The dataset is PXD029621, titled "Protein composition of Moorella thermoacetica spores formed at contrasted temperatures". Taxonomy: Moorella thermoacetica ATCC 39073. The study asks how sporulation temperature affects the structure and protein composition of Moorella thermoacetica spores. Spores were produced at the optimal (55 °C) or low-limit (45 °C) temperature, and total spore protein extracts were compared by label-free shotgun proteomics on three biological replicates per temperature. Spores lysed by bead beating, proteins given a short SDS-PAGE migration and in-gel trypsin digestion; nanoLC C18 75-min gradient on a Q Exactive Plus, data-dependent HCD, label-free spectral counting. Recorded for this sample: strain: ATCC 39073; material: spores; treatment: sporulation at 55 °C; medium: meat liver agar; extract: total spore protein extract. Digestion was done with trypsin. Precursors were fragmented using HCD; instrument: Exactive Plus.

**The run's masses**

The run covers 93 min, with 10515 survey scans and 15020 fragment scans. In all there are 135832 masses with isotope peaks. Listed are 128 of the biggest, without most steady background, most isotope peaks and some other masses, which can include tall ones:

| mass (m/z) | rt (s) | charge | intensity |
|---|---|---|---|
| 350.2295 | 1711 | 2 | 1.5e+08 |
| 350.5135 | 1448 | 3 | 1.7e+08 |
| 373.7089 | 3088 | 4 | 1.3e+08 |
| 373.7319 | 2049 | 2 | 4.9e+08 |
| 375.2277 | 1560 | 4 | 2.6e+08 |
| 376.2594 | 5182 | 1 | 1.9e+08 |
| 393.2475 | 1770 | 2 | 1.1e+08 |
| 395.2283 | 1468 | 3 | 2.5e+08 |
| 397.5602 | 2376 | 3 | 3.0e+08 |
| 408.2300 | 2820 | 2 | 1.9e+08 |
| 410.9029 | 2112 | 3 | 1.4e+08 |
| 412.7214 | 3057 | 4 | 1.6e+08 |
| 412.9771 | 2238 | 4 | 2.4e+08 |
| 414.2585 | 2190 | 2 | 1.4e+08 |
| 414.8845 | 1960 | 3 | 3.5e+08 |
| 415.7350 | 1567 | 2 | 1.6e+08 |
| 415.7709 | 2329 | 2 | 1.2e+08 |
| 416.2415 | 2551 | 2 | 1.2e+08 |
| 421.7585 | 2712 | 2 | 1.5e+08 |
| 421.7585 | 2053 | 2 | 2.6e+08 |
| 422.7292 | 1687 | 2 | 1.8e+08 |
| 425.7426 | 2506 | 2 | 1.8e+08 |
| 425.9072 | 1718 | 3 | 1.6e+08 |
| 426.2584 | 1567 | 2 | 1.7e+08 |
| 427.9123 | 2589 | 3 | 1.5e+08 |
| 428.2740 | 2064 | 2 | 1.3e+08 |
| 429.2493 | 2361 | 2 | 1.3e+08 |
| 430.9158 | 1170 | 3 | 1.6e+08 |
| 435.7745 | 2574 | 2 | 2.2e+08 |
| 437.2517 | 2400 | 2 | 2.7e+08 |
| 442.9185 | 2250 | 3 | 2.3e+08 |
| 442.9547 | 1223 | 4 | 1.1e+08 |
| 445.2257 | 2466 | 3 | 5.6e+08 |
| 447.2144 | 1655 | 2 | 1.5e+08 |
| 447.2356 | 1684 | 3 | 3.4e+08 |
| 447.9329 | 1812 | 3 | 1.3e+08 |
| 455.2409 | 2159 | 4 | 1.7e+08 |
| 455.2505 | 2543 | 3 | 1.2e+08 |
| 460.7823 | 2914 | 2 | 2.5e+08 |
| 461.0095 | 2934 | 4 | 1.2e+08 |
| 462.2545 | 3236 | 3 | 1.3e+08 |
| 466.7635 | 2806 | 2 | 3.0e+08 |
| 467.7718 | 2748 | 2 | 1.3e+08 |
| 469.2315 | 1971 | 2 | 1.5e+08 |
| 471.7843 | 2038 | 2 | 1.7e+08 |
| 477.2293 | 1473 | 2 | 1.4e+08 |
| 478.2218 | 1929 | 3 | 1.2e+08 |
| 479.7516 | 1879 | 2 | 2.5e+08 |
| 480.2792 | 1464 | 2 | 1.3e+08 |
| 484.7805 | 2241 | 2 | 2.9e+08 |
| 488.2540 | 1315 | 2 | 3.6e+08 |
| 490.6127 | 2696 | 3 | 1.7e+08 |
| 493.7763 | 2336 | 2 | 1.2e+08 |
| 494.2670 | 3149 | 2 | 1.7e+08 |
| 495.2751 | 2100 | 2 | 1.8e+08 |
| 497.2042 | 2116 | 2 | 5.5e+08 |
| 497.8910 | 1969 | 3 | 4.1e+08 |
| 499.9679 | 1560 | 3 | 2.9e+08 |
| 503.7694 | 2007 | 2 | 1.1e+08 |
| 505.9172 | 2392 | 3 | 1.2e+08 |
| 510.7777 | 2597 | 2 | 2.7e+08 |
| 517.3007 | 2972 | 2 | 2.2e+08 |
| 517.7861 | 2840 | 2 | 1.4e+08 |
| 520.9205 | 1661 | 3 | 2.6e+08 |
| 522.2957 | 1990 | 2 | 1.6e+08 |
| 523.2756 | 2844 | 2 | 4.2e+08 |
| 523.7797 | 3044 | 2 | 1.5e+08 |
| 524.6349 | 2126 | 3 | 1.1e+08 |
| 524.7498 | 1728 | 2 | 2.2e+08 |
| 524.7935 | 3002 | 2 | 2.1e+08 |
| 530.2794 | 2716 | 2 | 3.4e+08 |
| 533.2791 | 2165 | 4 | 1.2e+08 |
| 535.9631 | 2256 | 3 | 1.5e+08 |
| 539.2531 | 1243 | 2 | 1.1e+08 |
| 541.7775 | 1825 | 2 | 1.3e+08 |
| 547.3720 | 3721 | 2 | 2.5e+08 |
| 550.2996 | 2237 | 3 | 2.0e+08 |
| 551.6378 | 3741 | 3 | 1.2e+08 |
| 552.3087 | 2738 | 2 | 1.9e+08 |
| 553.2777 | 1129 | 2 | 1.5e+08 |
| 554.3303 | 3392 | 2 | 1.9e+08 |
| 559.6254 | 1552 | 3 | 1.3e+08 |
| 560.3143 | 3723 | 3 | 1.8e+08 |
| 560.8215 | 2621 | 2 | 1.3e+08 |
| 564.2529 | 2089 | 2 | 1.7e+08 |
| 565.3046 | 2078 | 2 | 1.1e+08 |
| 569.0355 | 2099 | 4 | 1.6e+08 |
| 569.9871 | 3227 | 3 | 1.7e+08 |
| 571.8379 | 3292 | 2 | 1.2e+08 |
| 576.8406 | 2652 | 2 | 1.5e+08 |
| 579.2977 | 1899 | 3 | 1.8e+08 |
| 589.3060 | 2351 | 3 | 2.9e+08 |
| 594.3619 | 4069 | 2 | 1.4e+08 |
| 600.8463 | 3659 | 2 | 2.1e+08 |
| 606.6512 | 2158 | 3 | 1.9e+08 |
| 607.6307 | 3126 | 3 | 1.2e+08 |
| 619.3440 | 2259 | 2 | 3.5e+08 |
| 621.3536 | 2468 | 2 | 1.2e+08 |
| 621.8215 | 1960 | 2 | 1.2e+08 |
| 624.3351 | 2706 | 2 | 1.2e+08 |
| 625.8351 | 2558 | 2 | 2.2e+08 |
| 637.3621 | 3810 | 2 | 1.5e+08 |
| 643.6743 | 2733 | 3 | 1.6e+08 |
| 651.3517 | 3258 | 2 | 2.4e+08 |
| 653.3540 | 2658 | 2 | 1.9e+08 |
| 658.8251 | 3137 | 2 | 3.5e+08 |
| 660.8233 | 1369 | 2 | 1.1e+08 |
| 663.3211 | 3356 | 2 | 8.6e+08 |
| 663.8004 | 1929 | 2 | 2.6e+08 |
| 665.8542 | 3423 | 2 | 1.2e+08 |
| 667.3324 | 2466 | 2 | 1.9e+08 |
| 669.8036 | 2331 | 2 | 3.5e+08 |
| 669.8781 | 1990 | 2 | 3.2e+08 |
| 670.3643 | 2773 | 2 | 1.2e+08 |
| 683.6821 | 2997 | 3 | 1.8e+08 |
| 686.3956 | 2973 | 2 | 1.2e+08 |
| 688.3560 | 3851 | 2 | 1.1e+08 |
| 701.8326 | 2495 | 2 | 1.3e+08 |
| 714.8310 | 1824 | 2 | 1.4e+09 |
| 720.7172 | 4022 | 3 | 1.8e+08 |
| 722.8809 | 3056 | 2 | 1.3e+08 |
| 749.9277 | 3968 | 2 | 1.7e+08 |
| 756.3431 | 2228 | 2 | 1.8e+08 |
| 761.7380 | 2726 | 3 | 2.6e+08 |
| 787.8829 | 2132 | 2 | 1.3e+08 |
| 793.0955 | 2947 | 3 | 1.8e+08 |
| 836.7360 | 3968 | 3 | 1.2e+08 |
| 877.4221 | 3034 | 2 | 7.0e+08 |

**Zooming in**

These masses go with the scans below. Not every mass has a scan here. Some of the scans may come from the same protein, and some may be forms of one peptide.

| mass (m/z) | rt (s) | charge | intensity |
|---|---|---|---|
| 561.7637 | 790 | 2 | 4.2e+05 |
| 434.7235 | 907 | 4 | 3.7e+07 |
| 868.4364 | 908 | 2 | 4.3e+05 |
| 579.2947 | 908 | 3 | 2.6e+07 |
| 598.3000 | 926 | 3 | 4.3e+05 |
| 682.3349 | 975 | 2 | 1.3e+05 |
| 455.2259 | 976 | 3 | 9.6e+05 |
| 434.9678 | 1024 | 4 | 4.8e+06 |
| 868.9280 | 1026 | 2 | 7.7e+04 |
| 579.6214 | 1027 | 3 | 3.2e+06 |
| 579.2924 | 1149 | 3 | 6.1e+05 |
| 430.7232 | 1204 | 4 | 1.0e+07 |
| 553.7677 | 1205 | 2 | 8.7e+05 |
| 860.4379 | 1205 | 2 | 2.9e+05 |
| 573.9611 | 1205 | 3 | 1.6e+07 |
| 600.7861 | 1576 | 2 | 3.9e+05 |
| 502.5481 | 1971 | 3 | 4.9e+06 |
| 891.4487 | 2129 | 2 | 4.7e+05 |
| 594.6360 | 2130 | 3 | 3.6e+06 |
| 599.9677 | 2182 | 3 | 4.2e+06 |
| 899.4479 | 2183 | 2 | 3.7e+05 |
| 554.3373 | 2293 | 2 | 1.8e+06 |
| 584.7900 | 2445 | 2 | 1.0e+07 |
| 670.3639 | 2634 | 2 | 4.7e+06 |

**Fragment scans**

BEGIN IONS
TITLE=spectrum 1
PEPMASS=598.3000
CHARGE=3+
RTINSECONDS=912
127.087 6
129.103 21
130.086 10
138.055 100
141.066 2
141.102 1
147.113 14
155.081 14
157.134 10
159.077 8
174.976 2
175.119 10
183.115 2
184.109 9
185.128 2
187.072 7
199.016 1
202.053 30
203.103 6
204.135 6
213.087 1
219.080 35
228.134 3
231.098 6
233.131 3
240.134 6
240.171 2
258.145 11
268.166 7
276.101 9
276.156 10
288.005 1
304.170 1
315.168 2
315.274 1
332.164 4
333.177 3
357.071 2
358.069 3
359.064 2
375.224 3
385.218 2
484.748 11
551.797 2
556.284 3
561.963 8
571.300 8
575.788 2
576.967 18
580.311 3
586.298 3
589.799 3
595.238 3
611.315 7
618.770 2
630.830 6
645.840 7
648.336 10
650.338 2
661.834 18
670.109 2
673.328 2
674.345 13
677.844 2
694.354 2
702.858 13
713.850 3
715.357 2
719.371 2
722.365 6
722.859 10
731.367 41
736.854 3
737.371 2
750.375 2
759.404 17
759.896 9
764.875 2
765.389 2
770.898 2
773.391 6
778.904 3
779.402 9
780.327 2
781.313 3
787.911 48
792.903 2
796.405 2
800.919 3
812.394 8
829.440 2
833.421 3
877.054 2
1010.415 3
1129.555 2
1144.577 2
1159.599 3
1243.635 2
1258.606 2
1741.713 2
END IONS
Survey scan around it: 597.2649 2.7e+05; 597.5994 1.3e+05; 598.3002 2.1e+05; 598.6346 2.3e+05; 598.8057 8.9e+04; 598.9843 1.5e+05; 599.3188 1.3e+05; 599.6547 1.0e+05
Best hit: AM[+15.9949]INSTNAEREK[+57.0215]VEK
Certainty: doubtful, 35%
Also possible: AM[+15.9949]INSTNAE[+57.0215]REKVEK [doubtful, 20%]; AM[+15.9949]INSTNAERE[+57.0215]KVEK [doubtful, 20%]
The fragments leave the site open.
From: 5-methyltetrahydrofolate:corrinoid/iron-sulfur protein co-methyltransferase (acsE, Q46389), if the peptide is right
Assigned peaks under the best match: y1-18 (129.103) | y1-17 (130.086) | y1 (147.113) | b2-64 (155.081) | b2 (219.080) | y2-18 (258.145) | b3-64 (268.166) | y2 (276.156) | a3 (304.170) | int(INS) (315.168) | b3 (332.164) | y3 (375.224) | y9-18^2 (571.300) | precursor-64^3 (576.967) | y9^2 (580.311) | y10^2 (630.830) | y11^2 (674.345) | y12-18^2 (722.365) | y12-17^2 (722.859) | y12^2 (731.367) | b13-18^2 (750.375) | y13-18^2 (778.904) | y13-17^2 (779.402) | y13^2 (787.911) | y9 (1159.599) | y10-17 (1243.635)

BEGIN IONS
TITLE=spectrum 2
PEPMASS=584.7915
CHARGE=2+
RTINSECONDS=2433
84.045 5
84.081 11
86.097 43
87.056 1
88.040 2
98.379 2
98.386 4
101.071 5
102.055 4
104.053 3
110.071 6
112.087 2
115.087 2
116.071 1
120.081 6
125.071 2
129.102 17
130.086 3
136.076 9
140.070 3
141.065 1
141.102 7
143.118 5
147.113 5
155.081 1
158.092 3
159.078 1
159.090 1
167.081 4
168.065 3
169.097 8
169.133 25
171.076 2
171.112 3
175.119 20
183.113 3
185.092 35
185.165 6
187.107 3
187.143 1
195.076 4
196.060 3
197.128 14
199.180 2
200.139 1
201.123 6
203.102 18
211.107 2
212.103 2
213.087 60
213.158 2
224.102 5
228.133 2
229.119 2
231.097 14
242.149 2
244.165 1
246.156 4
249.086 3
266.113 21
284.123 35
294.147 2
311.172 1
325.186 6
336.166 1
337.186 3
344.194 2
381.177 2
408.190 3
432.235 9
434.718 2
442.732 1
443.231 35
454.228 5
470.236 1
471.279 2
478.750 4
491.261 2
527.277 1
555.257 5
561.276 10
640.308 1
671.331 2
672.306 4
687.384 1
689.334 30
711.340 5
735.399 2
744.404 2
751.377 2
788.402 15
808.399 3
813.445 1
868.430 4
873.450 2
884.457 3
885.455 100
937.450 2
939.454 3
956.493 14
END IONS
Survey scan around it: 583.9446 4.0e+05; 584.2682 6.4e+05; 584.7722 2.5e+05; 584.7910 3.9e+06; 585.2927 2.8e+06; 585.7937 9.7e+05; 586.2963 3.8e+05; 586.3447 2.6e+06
Best hit: DPAPVQEWAR
Certainty: confident, 99%
From: 5-methyltetrahydrofolate:corrinoid/iron-sulfur protein co-methyltransferase (acsE, Q46389)
Assigned peaks: imm E-18 (84.045) | a1 (88.040) | imm Q (101.071) | imm E (102.055) | imm R-17 (112.087) | int(PA-28) (141.102) | y1-17 (158.092) | imm W (159.090) | int(PA) (169.097) | int(PV-28) (169.133) | y1 (175.119) | a2 (185.092) | b2-18 (195.076) | int(PV) (197.128) | int(VQ-28) (200.139) | b2 (213.087) | int(VQ) (228.133) | y2 (246.156) | b3-18 (266.113) | b3 (284.123) | int(PVQ) (325.186) | y5-18^2 (336.166) | b4 (381.177) | y3 (432.235) | y7-17^2 (434.718) | y7^2 (443.231) | int(PVQE) (454.228) | y8-17^2 (470.236) | y8^2 (478.750) | y9^2 (527.277) | y4 (561.276) | int(PVQEW) (640.308) | y5-18 (671.331) | y5-17 (672.306) | y5 (689.334) | int(PVQEWA) (711.340) | y6 (788.402) | y7-17 (868.430) | y7 (885.455) | y8 (956.493)

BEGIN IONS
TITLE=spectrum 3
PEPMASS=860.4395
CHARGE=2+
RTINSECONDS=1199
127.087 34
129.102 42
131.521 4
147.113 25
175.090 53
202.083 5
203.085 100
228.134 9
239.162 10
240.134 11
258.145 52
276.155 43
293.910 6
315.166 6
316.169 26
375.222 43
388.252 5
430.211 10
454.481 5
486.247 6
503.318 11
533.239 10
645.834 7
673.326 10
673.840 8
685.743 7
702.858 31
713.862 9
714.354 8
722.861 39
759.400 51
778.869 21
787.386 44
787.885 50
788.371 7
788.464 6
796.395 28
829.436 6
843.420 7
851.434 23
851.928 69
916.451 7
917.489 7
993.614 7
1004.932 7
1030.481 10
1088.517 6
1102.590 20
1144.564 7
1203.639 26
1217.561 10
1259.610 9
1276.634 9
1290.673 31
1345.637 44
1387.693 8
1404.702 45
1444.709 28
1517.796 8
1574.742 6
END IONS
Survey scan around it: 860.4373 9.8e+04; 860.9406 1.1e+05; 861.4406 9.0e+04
Best hit: AMINSTNAEREKVEK
Certainty: confident, 99%
From: 5-methyltetrahydrofolate:corrinoid/iron-sulfur protein co-methyltransferase (acsE, Q46389)
Assigned peaks: y1-18 (129.102) | y1 (147.113) | a2 (175.090) | int(NS) (202.083) | b2 (203.085) | int(IN) (228.134) | y2-18 (258.145) | y2 (276.155) | int(INS) (315.166) | b3 (316.169) | y3 (375.222) | b4 (430.211) | y4 (503.318) | y11^2 (645.834) | b12^2 (673.326) | y12^2 (702.858) | b13-18^2 (713.862) | b13-17^2 (714.354) | b13^2 (722.861) | y13^2 (759.400) | b14-17^2 (778.869) | b14^2 (787.386) | b14^2 M+1 (787.885) | y6 (788.464) | precursor-18^2 (851.434) | precursor-17^2 (851.928) | y7 (917.489) | b10 (1088.517) | y9 (1102.590) | y10 (1203.639) | b11 (1217.561) | y11 (1290.673) | b12 (1345.637) | y12-17 (1387.693) | y12 (1404.702) | b13 (1444.709) | y13 (1517.796)

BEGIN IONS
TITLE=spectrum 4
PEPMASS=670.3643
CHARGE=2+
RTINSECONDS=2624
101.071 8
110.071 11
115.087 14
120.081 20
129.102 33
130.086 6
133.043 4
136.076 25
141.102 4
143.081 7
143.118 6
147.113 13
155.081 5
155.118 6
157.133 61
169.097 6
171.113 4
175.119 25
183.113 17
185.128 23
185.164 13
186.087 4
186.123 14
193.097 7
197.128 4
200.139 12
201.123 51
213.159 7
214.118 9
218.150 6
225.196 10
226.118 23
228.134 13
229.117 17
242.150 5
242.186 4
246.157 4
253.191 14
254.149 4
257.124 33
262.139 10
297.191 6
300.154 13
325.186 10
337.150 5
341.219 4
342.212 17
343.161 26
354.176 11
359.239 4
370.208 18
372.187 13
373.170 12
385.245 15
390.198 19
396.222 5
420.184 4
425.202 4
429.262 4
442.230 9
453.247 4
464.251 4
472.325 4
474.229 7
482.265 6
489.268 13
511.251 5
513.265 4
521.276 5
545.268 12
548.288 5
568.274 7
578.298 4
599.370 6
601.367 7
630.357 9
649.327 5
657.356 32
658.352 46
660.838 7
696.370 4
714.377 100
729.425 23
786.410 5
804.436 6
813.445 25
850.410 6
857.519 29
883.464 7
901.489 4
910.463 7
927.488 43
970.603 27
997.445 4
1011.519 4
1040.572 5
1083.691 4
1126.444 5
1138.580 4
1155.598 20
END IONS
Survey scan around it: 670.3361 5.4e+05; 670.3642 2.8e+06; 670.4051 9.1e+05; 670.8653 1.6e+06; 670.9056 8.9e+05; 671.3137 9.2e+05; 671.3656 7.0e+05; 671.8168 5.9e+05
Best hit: ALDLNVGPAVQDK
Certainty: confident, 99%
From: 5-methyltetrahydrofolate:corrinoid/iron-sulfur protein co-methyltransferase (acsE, Q46389)
Assigned peaks: imm Q (101.071) | y1-18 (129.102) | y1-17 (130.086) | y1 (147.113) | a2 (157.133) | b2 (185.128) | int(GPA) (226.118) | int(VGP) (254.149) | y2 (262.139) | b3 (300.154) | int(VGPA) (325.186) | int(DLN) (343.161) | y3-18 (372.187) | y3-17 (373.170) | y3 (390.198) | int(PAVQ) (396.222) | int(DLNV) (442.230) | y9^2 (464.251) | y4 (489.268) | int(PAVQD) (511.251) | y11^2 (578.298) | y6 (657.356) | y7-18 (696.370) | y7 (714.377) | y8 (813.445) | y9-17 (910.463) | y9 (927.488) | y10 (1040.572) | y11-17 (1138.580) | y11 (1155.598)
Probably mixed in: AANILKQEILAR [z=2] - b2 (143.081) | y1 (175.119) | y2 (246.157) | b3 (257.124) | y3 (359.239) | b4 (370.208) | y4 (472.325) | y5 (601.367) | y6 (729.425) | y7 (857.519) | y8 (970.603) | y9 (1083.691)

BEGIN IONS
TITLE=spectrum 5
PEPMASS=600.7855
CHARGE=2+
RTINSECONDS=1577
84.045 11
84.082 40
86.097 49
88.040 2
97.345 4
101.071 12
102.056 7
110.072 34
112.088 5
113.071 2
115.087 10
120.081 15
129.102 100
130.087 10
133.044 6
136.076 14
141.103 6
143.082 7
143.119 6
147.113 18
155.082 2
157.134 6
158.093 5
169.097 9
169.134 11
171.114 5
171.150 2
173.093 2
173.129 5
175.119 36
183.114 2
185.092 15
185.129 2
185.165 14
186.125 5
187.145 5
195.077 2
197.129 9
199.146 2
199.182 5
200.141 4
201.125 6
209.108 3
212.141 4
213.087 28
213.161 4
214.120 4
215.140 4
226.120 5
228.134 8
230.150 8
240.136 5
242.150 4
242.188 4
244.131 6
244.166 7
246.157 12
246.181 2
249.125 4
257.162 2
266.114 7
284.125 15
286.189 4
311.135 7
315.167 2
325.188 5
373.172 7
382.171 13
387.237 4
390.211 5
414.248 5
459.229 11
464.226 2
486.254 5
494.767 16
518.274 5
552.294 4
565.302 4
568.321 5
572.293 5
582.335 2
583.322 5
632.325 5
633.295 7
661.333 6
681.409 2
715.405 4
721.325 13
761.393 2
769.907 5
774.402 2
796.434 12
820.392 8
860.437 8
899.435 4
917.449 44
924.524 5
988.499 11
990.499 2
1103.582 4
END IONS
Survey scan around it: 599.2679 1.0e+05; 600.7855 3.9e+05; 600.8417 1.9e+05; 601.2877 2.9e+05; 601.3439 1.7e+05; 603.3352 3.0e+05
Relative to scan 2, this peptide measures about 31.99 Da heavier. The peaks in common include that scan's b2, b3, y1 and y2. Shifted by that mass, divided by the ion's charge: that scan's y3 to 464.226, y5 to 721.325, y6 to 820.392, y7 to 917.449, y7^2 to 459.229.
Best hit: DPAPVQEW[+31.9898]AR
Certainty: fairly confident, 90%
From: 5-methyltetrahydrofolate:corrinoid/iron-sulfur protein co-methyltransferase (acsE, Q46389)
Assigned peaks: imm E-18 (84.045) | a1 (88.040) | imm Q (101.071) | imm E (102.056) | imm R-17 (112.088) | y1-17 (158.093) | y1 (175.119) | a2 (185.092) | b2-18 (195.077) | b2 (213.087) | y2 (246.157) | b3-18 (266.114) | b3 (284.125) | int(PVQ) (325.188) | y7^2 (459.229) | y3 (464.226) | y5 (721.325) | y6 (820.392) | y7-18 (899.435) | y7 (917.449) | y8 (988.499)

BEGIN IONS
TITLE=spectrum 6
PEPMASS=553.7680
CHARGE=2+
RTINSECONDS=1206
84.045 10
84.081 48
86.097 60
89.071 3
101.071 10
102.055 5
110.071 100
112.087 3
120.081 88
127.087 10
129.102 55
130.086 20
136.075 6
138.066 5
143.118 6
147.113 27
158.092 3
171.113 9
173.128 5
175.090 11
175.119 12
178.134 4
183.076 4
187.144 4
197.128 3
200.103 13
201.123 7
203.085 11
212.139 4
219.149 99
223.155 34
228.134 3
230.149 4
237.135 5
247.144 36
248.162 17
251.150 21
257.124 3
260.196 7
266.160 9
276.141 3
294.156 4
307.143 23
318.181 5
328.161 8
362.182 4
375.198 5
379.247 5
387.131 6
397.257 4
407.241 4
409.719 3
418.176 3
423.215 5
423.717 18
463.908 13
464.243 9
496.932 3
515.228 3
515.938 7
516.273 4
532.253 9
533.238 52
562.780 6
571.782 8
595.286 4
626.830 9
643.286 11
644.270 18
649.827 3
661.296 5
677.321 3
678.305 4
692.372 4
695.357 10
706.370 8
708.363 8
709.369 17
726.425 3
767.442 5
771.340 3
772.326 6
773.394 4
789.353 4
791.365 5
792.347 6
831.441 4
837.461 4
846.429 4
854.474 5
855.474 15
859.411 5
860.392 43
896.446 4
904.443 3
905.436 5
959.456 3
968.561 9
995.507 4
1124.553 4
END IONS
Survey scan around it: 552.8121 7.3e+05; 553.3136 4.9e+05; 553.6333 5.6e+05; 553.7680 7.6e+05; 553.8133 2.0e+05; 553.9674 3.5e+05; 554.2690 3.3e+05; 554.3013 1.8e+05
Against scan 3, this peptide measures about 613.34 Da lighter. Recurring here: scan 3's b2. Shifted by that mass: scan 3's y6 to 175.119 (y1 here), y11 to 677.321 (y6 here), y12 to 791.365 (y7 here), y13 to 904.443 (y8 here).
Best hit: AMINSTNAER
Certainty: fairly confident, 90%
From: 5-methyltetrahydrofolate:corrinoid/iron-sulfur protein co-methyltransferase (acsE, Q46389)
Assigned peaks: imm E-18 (84.045) | imm L/I (86.097) | imm E (102.055) | imm R-17 (112.087) | y1-17 (158.092) | a2 (175.090) | y1 (175.119) | b2 (203.085) | y3 (375.198) | y6 (677.321) | y7 (791.365) | y8 (904.443)

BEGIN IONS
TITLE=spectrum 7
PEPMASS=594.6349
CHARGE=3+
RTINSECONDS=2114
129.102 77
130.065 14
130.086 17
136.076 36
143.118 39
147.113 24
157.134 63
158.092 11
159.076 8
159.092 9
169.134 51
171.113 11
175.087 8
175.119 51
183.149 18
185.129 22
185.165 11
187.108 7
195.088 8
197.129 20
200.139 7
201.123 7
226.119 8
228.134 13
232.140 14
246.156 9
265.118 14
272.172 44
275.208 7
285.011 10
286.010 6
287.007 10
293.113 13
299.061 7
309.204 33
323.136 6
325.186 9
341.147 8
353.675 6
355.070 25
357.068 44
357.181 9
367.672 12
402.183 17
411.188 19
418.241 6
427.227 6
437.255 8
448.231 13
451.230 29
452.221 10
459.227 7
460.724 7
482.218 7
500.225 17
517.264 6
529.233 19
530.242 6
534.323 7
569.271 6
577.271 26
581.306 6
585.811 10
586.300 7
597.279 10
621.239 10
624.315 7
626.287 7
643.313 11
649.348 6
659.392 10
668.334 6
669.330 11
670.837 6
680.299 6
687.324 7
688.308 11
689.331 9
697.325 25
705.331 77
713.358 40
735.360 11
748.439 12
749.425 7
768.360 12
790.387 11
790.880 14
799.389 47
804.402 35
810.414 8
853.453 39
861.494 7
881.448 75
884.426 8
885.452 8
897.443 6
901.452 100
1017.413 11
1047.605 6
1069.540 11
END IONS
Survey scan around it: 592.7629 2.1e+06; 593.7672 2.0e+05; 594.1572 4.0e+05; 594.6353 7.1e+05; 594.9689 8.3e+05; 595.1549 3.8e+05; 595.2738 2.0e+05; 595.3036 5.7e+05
Best hit: AIQERDPAPVQEW[+15.9949]AR
Certainty: fairly confident, 90%
From: 5-methyltetrahydrofolate:corrinoid/iron-sulfur protein co-methyltransferase (acsE, Q46389)
Assigned peaks: a2 (157.134) | y1-17 (158.092) | imm W (159.092) | int(PV-28) (169.134) | y1 (175.119) | b2 (185.129) | int(PV) (197.129) | int(VQ-28) (200.139) | int(VQ) (228.134) | y2 (246.156) | int(PVQ) (325.186) | b6^2 (357.181) | y3 (448.231) | y7^2 (451.230) | int(QERD) (529.233) | y4 (577.271) | b5-17 (581.306) | y11^2 (670.837) | y5-18 (687.324) | y5-17 (688.308) | y5 (705.331) | b6 (713.358) | y12^2 (735.360) | y13-18^2 (790.387) | y13-17^2 (790.880) | y13^2 (799.389) | y6 (804.402) | b7 (810.414) | a8 (853.453) | b8 (881.448) | y7-17 (884.426) | y7 (901.452) | y9 (1069.540)

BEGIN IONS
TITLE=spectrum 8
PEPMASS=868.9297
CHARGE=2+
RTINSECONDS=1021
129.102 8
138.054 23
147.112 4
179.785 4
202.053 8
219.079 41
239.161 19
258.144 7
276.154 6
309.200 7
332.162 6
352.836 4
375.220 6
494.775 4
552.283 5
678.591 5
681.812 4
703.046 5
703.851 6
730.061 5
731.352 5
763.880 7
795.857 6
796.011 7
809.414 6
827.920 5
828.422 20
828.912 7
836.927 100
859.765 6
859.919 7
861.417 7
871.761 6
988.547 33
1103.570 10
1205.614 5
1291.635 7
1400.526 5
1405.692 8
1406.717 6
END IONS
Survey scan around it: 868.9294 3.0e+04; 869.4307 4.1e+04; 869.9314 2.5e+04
Relative to scan 3, this peptide measures about 16.98 Da heavier. Recurring here: scan 3's y1, y2 and y3. Shifted by that mass, divided by the ion's charge: that scan's b12^2 to 681.812, b13^2 to 731.352.
Best hit: AM[+15.9949]INSTN[+0.9840]AEREKVEK
Certainty: confident, 99%
From: 5-methyltetrahydrofolate:corrinoid/iron-sulfur protein co-methyltransferase (acsE, Q46389)
Assigned peaks: y1-18 (129.102) | y1 (147.112) | b2 (219.079) | y2-18 (258.144) | y2 (276.154) | b3 (332.162) | y3 (375.220) | y8^2 (494.775) | y9^2 (552.283) | b12^2 (681.812) | b13^2 (731.352) | precursor-64^2 (836.927) | precursor-18^2 (859.919) | y8 (988.547) | y9 (1103.570) | y11 (1291.635) | y12 (1405.692)

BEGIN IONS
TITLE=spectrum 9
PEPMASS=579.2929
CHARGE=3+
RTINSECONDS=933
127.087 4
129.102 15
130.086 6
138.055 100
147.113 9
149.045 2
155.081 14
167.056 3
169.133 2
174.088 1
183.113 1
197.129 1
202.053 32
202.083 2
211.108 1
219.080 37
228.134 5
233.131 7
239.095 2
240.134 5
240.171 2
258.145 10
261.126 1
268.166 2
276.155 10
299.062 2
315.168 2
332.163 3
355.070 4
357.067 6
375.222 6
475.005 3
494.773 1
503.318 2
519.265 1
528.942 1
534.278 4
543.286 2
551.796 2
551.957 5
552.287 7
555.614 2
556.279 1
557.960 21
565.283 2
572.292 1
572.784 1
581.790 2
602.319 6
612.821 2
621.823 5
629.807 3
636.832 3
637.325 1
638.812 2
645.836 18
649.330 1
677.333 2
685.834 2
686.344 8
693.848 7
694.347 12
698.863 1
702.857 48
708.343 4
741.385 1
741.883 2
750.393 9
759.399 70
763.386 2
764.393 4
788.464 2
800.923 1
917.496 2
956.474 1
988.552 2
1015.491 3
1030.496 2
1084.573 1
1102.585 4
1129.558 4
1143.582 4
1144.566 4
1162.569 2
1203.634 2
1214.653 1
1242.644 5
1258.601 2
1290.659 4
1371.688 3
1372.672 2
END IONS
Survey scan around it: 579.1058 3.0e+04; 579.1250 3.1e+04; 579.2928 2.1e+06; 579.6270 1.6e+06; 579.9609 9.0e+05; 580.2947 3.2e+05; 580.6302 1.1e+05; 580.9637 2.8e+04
Relative to scan 8, this peptide measures about 0.99 Da lighter. Shared peaks include scan 8's b2, b3, y1, y2, y3 and y8^2. Moved by the same mass, divided by the ion's charge: that scan's y9 to 1102.585, y9^2 to 551.796, y11 to 1290.659.
Best hit: AM[+15.9949]INSTNAEREKVEK
Certainty: confident, 99%
From: 5-methyltetrahydrofolate:corrinoid/iron-sulfur protein co-methyltransferase (acsE, Q46389)
Assigned peaks: y1-18 (129.102) | y1-17 (130.086) | y1 (147.113) | b2-64 (155.081) | int(NS-28) (174.088) | int(NS) (202.083) | b2 (219.080) | int(IN) (228.134) | int(M[+15.9949]I-28) (233.131) | y2-18 (258.145) | int(M[+15.9949]I) (261.126) | b3-64 (268.166) | y2 (276.155) | int(INS) (315.168) | b3 (332.163) | y3 (375.222) | y8^2 (494.773) | y4 (503.318) | y9-17^2 (543.286) | y9^2 (551.796) | y14^3 (555.614) | precursor-64^3 (557.960) | y10^2 (602.319) | y11-18^2 (636.832) | y11-17^2 (637.325) | y11^2 (645.836) | y12-18^2 (693.848) | y12-17^2 (694.347) | y12^2 (702.857) | y13-18^2 (750.393) | y13^2 (759.399) | y6 (788.464) | y7 (917.496) | y9-18 (1084.573) | y9 (1102.585) | y10 (1203.634) | y11 (1290.659)

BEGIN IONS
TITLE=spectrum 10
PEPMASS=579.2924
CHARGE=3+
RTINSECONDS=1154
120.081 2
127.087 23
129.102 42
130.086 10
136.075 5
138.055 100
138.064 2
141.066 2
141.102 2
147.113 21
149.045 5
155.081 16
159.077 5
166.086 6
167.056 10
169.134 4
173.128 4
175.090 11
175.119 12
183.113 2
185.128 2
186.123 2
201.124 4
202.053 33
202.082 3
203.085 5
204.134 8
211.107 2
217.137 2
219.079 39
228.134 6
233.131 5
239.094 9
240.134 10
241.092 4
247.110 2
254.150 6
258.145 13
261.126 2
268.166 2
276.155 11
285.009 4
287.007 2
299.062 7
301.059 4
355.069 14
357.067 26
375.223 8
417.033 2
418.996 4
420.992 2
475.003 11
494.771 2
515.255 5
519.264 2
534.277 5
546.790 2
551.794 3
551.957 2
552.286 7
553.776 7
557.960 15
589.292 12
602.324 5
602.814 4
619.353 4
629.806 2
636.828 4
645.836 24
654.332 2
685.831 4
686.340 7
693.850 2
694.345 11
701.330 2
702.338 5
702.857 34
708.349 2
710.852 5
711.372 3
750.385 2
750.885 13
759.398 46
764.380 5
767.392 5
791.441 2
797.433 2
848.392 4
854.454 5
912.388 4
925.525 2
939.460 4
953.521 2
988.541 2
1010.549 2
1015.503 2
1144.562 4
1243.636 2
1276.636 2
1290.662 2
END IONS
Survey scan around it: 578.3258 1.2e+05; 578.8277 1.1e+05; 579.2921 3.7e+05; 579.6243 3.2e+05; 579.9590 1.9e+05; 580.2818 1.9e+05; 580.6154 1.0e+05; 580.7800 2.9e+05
Same precursor as scan 9, but 4 min later. Recurring here: that scan's y3, y8^2, y9^2, y10^2, y11, y11^2, y12^2 and y13^2.
Best hit: AM[+15.9949]INSTNAEREKVEK
Certainty: confident, 99%
From: 5-methyltetrahydrofolate:corrinoid/iron-sulfur protein co-methyltransferase (acsE, Q46389)
Assigned peaks: y1-18 (129.102) | y1-17 (130.086) | y1 (147.113) | b2-64 (155.081) | b2 (219.079) | y2-18 (258.145) | b3-64 (268.166) | y2 (276.155) | y3 (375.223) | y8^2 (494.771) | y9^2 (551.794) | precursor-64^3 (557.960) | y10^2 (602.324) | y11-18^2 (636.828) | y11^2 (645.836) | y12-18^2 (693.850) | y12-17^2 (694.345) | y12^2 (702.857) | y13-18^2 (750.385) | y13-17^2 (750.885) | y13^2 (759.398) | y8 (988.541) | y11 (1290.662)

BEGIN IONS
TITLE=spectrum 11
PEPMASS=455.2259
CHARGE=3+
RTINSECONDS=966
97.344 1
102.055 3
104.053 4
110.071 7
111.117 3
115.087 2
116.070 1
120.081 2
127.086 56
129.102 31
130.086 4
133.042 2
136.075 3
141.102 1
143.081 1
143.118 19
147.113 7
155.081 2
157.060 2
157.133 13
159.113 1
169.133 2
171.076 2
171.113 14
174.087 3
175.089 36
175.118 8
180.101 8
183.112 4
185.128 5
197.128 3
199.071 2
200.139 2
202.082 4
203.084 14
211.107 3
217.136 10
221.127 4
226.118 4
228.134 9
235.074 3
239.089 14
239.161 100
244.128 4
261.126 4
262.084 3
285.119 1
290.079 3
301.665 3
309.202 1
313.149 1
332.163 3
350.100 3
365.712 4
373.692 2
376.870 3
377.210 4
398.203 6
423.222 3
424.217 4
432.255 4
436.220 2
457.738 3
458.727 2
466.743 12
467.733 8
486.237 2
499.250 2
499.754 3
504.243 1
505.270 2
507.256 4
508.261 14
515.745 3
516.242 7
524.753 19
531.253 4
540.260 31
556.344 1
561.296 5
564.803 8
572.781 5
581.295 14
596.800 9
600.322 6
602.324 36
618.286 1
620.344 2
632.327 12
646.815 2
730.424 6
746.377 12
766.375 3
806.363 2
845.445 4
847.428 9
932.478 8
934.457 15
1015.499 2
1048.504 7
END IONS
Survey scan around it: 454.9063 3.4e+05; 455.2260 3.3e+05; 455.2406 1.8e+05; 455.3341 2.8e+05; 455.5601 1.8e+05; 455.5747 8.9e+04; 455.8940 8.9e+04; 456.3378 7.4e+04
Against scan 6, the neutral mass is about 257.13 Da heavier. Shared peaks include scan 6's b2. Moved by the same mass: scan 6's y1 to 432.255 (y3 here), y6 to 934.457 (y8 here), y7 to 1048.504 (y9 here).
Best hit: AMINSTNAEREK
Certainty: confident, 99%
From: 5-methyltetrahydrofolate:corrinoid/iron-sulfur protein co-methyltransferase (acsE, Q46389)
Assigned peaks: imm E (102.055) | imm M (104.053) | y1-18 (129.102) | y1-17 (130.086) | y1 (147.113) | a2 (175.089) | b2 (203.084) | y6^2 (373.692) | y7^2 (424.217) | y3 (432.255) | y8-18^2 (458.727) | y8^2 (467.733) | y9-18^2 (515.745) | y9-17^2 (516.242) | y9^2 (524.753) | y4 (561.296) | y10-17^2 (572.781) | y10^2 (581.295) | b6 (618.286) | y11^2 (646.815) | y6 (746.377) | y7 (847.428) | y8 (934.457) | y9 (1048.504)
Probably mixed in: VAIM[+15.9949]SDKPQTTR [z=3] - b2 (171.113) | y1 (175.118) | y4 (505.270) | y5 (602.324) | y6 (730.424) | y7 (845.445) | y8 (932.478)

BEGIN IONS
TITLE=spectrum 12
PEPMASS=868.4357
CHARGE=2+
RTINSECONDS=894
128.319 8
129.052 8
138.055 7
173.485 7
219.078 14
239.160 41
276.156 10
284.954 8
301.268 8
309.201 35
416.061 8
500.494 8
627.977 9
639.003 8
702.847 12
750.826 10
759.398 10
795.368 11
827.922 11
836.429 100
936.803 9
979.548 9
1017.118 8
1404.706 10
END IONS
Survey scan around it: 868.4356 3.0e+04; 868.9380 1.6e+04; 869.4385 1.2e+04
Same neutral mass as scan 9, at another charge. Recurring here: scan 9's b2, y2, y12^2 and y13^2.
Best hit: AM[+15.9949]INSTNAEREKVEK
Certainty: fairly confident, 90%
From: 5-methyltetrahydrofolate:corrinoid/iron-sulfur protein co-methyltransferase (acsE, Q46389)
Assigned peaks: b2 (219.078) | y2 (276.156) | y12^2 (702.847) | y13^2 (759.398) | b14^2 (795.368) | precursor-64^2 (836.429) | y12 (1404.706)

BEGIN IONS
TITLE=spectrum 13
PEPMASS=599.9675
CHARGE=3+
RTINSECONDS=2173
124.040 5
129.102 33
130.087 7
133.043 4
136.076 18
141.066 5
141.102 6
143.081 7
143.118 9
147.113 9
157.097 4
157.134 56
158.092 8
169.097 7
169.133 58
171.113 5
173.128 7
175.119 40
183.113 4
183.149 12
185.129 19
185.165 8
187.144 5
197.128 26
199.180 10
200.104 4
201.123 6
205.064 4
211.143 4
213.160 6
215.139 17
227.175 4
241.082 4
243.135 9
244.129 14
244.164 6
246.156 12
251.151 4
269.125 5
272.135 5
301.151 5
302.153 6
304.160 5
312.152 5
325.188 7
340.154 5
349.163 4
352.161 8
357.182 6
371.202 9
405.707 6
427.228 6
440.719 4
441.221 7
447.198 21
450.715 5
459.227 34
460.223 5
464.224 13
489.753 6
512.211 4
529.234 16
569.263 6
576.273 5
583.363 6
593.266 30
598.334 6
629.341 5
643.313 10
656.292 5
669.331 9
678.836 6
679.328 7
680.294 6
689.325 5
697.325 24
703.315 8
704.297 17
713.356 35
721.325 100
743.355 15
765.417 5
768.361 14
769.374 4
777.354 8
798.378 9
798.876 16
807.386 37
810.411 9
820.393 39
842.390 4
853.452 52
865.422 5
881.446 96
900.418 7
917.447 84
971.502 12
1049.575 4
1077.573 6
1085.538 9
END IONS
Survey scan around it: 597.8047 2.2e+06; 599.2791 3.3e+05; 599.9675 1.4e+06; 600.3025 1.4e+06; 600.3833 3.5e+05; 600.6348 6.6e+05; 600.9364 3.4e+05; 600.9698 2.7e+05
Compared with scan 5, the neutral mass is about 597.32 Da heavier. The peaks in common include scan 5's y1, y2, y3, y5, y6, y7 and y7^2. Moved by the same mass: that scan's b2 to 810.411 (b7 here), b3 to 881.446 (b8 here).
Best hit: AIQERDPAPVQEW[+31.9898]AR
Certainty: fairly confident, 90%
From: 5-methyltetrahydrofolate:corrinoid/iron-sulfur protein co-methyltransferase (acsE, Q46389)
Assigned peaks: int(PA-28) (141.102) | a2 (157.134) | y1-17 (158.092) | int(PA) (169.097) | int(PV-28) (169.133) | y1 (175.119) | b2 (185.129) | int(PV) (197.128) | y2 (246.156) | int(RD) (272.135) | int(PVQ) (325.188) | y5-18^2 (352.161) | b6^2 (357.182) | b7^2 (405.707) | y3-17 (447.198) | y7-17^2 (450.715) | y7^2 (459.227) | y3 (464.224) | b9^2 (489.753) | int(QERD) (529.234) | y4 (593.266) | b5 (598.334) | y11^2 (678.836) | y5-18 (703.315) | y5-17 (704.297) | b6 (713.356) | y5 (721.325) | y12^2 (743.355) | b13-17^2 (768.361) | y13-18^2 (798.378) | y13-17^2 (798.876) | y13^2 (807.386) | b7 (810.411) | y6 (820.393) | a8 (853.452) | b8 (881.446) | y7-17 (900.418) | y7 (917.447) | a10 (1049.575) | b10 (1077.573) | y9 (1085.538)

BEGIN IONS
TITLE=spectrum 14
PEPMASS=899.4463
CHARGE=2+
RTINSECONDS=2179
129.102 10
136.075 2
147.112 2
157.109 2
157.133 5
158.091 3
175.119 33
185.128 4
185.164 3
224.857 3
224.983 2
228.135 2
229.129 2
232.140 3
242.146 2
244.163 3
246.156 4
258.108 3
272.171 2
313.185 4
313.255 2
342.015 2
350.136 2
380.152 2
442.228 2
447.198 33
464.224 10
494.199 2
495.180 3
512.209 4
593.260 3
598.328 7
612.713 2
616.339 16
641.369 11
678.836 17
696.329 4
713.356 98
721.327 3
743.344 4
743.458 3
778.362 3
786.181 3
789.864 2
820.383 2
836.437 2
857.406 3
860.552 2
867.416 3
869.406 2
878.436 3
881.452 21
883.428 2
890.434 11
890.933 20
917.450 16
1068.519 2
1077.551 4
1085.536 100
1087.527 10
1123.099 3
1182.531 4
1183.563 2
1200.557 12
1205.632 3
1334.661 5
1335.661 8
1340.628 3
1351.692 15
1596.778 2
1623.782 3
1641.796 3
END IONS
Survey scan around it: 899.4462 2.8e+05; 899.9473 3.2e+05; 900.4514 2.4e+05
The same neutral mass as scan 13, at another charge and at about the same time. The peaks in common include scan 13's y3, y4, y5, y6, y7, y9, y11^2 and y12^2.
Best hit: AIQERDPAPVQEW[+31.9898]AR
Certainty: fairly confident, 90%
From: 5-methyltetrahydrofolate:corrinoid/iron-sulfur protein co-methyltransferase (acsE, Q46389)
Assigned peaks: y1-18 (157.109) | a2 (157.133) | y1-17 (158.091) | y1 (175.119) | b2 (185.128) | int(VQ) (228.135) | y2-17 (229.129) | y2 (246.156) | int(QE) (258.108) | b3 (313.185) | b4 (442.228) | y3-17 (447.198) | y3 (464.224) | y4 (593.260) | b5 (598.328) | y11^2 (678.836) | b6-17 (696.329) | b6 (713.356) | y5 (721.327) | y12^2 (743.344) | y6 (820.383) | b8 (881.452) | precursor-18^2 (890.434) | precursor-17^2 (890.933) | y7 (917.450) | y9-17 (1068.519) | b10 (1077.551) | y9 (1085.536) | y10-18 (1182.531) | y10 (1200.557) | b11 (1205.632) | b12 (1334.661) | b14 (1623.782)

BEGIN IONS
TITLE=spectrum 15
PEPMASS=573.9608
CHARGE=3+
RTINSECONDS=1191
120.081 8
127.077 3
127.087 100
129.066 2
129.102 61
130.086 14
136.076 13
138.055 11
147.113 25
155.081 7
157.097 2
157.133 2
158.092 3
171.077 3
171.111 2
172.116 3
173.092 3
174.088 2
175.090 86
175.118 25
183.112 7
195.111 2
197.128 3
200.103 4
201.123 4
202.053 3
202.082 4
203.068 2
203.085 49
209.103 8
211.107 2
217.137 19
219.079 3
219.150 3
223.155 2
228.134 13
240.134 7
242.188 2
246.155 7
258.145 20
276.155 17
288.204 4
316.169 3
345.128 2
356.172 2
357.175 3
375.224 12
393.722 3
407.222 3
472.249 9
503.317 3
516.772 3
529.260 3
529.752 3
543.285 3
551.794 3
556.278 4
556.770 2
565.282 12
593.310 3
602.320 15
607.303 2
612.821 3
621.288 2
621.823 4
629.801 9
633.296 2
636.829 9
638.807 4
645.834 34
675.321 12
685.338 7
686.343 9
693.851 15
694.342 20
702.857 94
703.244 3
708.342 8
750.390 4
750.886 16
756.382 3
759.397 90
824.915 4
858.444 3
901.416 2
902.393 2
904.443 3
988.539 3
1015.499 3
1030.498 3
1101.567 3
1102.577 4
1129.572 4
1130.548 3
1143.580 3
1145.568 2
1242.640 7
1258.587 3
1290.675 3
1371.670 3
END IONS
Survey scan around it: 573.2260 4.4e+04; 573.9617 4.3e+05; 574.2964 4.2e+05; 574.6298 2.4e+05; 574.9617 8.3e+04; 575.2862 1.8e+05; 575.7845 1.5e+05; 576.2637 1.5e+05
Same neutral mass as scan 3, at another charge and at about the same time. The peaks in common include scan 3's y2, y3, y4, y9, y11, y11^2, y12^2 and y13^2.
Best hit: AMINSTNAEREKVEK
Certainty: confident, 99%
From: 5-methyltetrahydrofolate:corrinoid/iron-sulfur protein co-methyltransferase (acsE, Q46389)
Assigned peaks: y1-18 (129.102) | y1-17 (130.086) | y1 (147.113) | int(NS-28) (174.088) | a2 (175.090) | int(NS) (202.082) | b2 (203.085) | int(IN) (228.134) | y2-18 (258.145) | y2 (276.155) | b3 (316.169) | y3 (375.224) | y4 (503.317) | y9-17^2 (543.285) | y9^2 (551.794) | y10-18^2 (593.310) | y10^2 (602.320) | y11-18^2 (636.829) | y11^2 (645.834) | y12-18^2 (693.851) | y12-17^2 (694.342) | y12^2 (702.857) | y13-18^2 (750.390) | y13-17^2 (750.886) | y13^2 (759.397) | y14^2 (824.915) | y8 (988.539) | y9 (1102.577) | y11 (1290.675)

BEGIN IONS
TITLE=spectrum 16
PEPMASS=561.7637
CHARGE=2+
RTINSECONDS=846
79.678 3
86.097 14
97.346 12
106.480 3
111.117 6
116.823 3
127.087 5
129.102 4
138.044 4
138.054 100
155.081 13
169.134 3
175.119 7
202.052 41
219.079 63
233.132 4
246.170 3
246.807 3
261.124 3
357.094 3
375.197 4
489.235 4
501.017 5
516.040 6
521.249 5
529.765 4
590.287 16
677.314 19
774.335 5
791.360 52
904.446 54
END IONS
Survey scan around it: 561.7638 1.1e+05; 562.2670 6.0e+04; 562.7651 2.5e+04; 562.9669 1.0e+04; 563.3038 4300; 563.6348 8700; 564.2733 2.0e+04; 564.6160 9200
Relative to scan 6, this peptide measures about 15.99 Da heavier. Shared peaks include that scan's y1, y3, y6, y7 and y8. Moved by the same mass: that scan's b2 to 219.079.
Best hit: AM[+15.9949]INSTNAER
Certainty: confident, 99%
From: 5-methyltetrahydrofolate:corrinoid/iron-sulfur protein co-methyltransferase (acsE, Q46389)
Assigned peaks: imm L/I (86.097) | b2-64 (155.081) | y1 (175.119) | b2 (219.079) | int(M[+15.9949]I-28) (233.132) | int(M[+15.9949]I) (261.124) | y3 (375.197) | y4 (489.235) | precursor-64^2 (529.765) | y5 (590.287) | y6 (677.314) | y7-17 (774.335) | y7 (791.360) | y8 (904.446)

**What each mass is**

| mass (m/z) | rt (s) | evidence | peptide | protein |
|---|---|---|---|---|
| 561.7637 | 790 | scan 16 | AM[+15.9949]INSTNAER | acsE |
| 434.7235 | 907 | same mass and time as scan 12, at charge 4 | AM[+15.9949]INSTNAEREKVEK | acsE |
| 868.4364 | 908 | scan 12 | AM[+15.9949]INSTNAEREKVEK | acsE |
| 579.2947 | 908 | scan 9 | AM[+15.9949]INSTNAEREKVEK | acsE |
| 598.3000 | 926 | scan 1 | AM[+15.9949]INSTNAEREK[+57.0215]VEK (only a guess) | acsE, if the peptide is right |
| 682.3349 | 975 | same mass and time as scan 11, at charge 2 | AMINSTNAEREK | acsE |
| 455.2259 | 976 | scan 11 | AMINSTNAEREK | acsE |
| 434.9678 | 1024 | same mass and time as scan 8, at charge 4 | AM[+15.9949]INSTN[+0.9840]AEREKVEK | acsE |
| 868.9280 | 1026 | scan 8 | AM[+15.9949]INSTN[+0.9840]AEREKVEK | acsE |
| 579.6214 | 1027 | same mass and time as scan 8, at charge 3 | AM[+15.9949]INSTN[+0.9840]AEREKVEK | acsE |
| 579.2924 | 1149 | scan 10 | AM[+15.9949]INSTNAEREKVEK | acsE |
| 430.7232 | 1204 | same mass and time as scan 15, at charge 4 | AMINSTNAEREKVEK | acsE |
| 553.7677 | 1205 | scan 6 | AMINSTNAER | acsE |
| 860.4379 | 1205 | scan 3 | AMINSTNAEREKVEK | acsE |
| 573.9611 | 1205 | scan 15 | AMINSTNAEREKVEK | acsE |
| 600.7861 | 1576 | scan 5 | DPAPVQEW[+31.9898]AR | acsE |
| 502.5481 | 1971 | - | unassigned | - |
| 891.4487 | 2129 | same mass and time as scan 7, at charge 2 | AIQERDPAPVQEW[+15.9949]AR | acsE |
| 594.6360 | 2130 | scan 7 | AIQERDPAPVQEW[+15.9949]AR | acsE |
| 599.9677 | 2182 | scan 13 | AIQERDPAPVQEW[+31.9898]AR | acsE |
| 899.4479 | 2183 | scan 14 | AIQERDPAPVQEW[+31.9898]AR | acsE |
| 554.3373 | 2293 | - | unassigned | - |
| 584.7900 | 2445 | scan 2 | DPAPVQEWAR | acsE |
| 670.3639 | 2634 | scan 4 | ALDLNVGPAVQDK | acsE |

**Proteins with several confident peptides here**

- Scans 2, 3, 4, 5, 6, 7, 8, 9, 10, 11, 12, 13, 14, 15 and 16: 6 peptides of 5-methyltetrahydrofolate:corrinoid/iron-sulfur protein co-methyltransferase (acsE, Q46389). These scans cover residues 18-32, 41-53 and 93-107 of its 262 residues. Scan 1 may belong here too.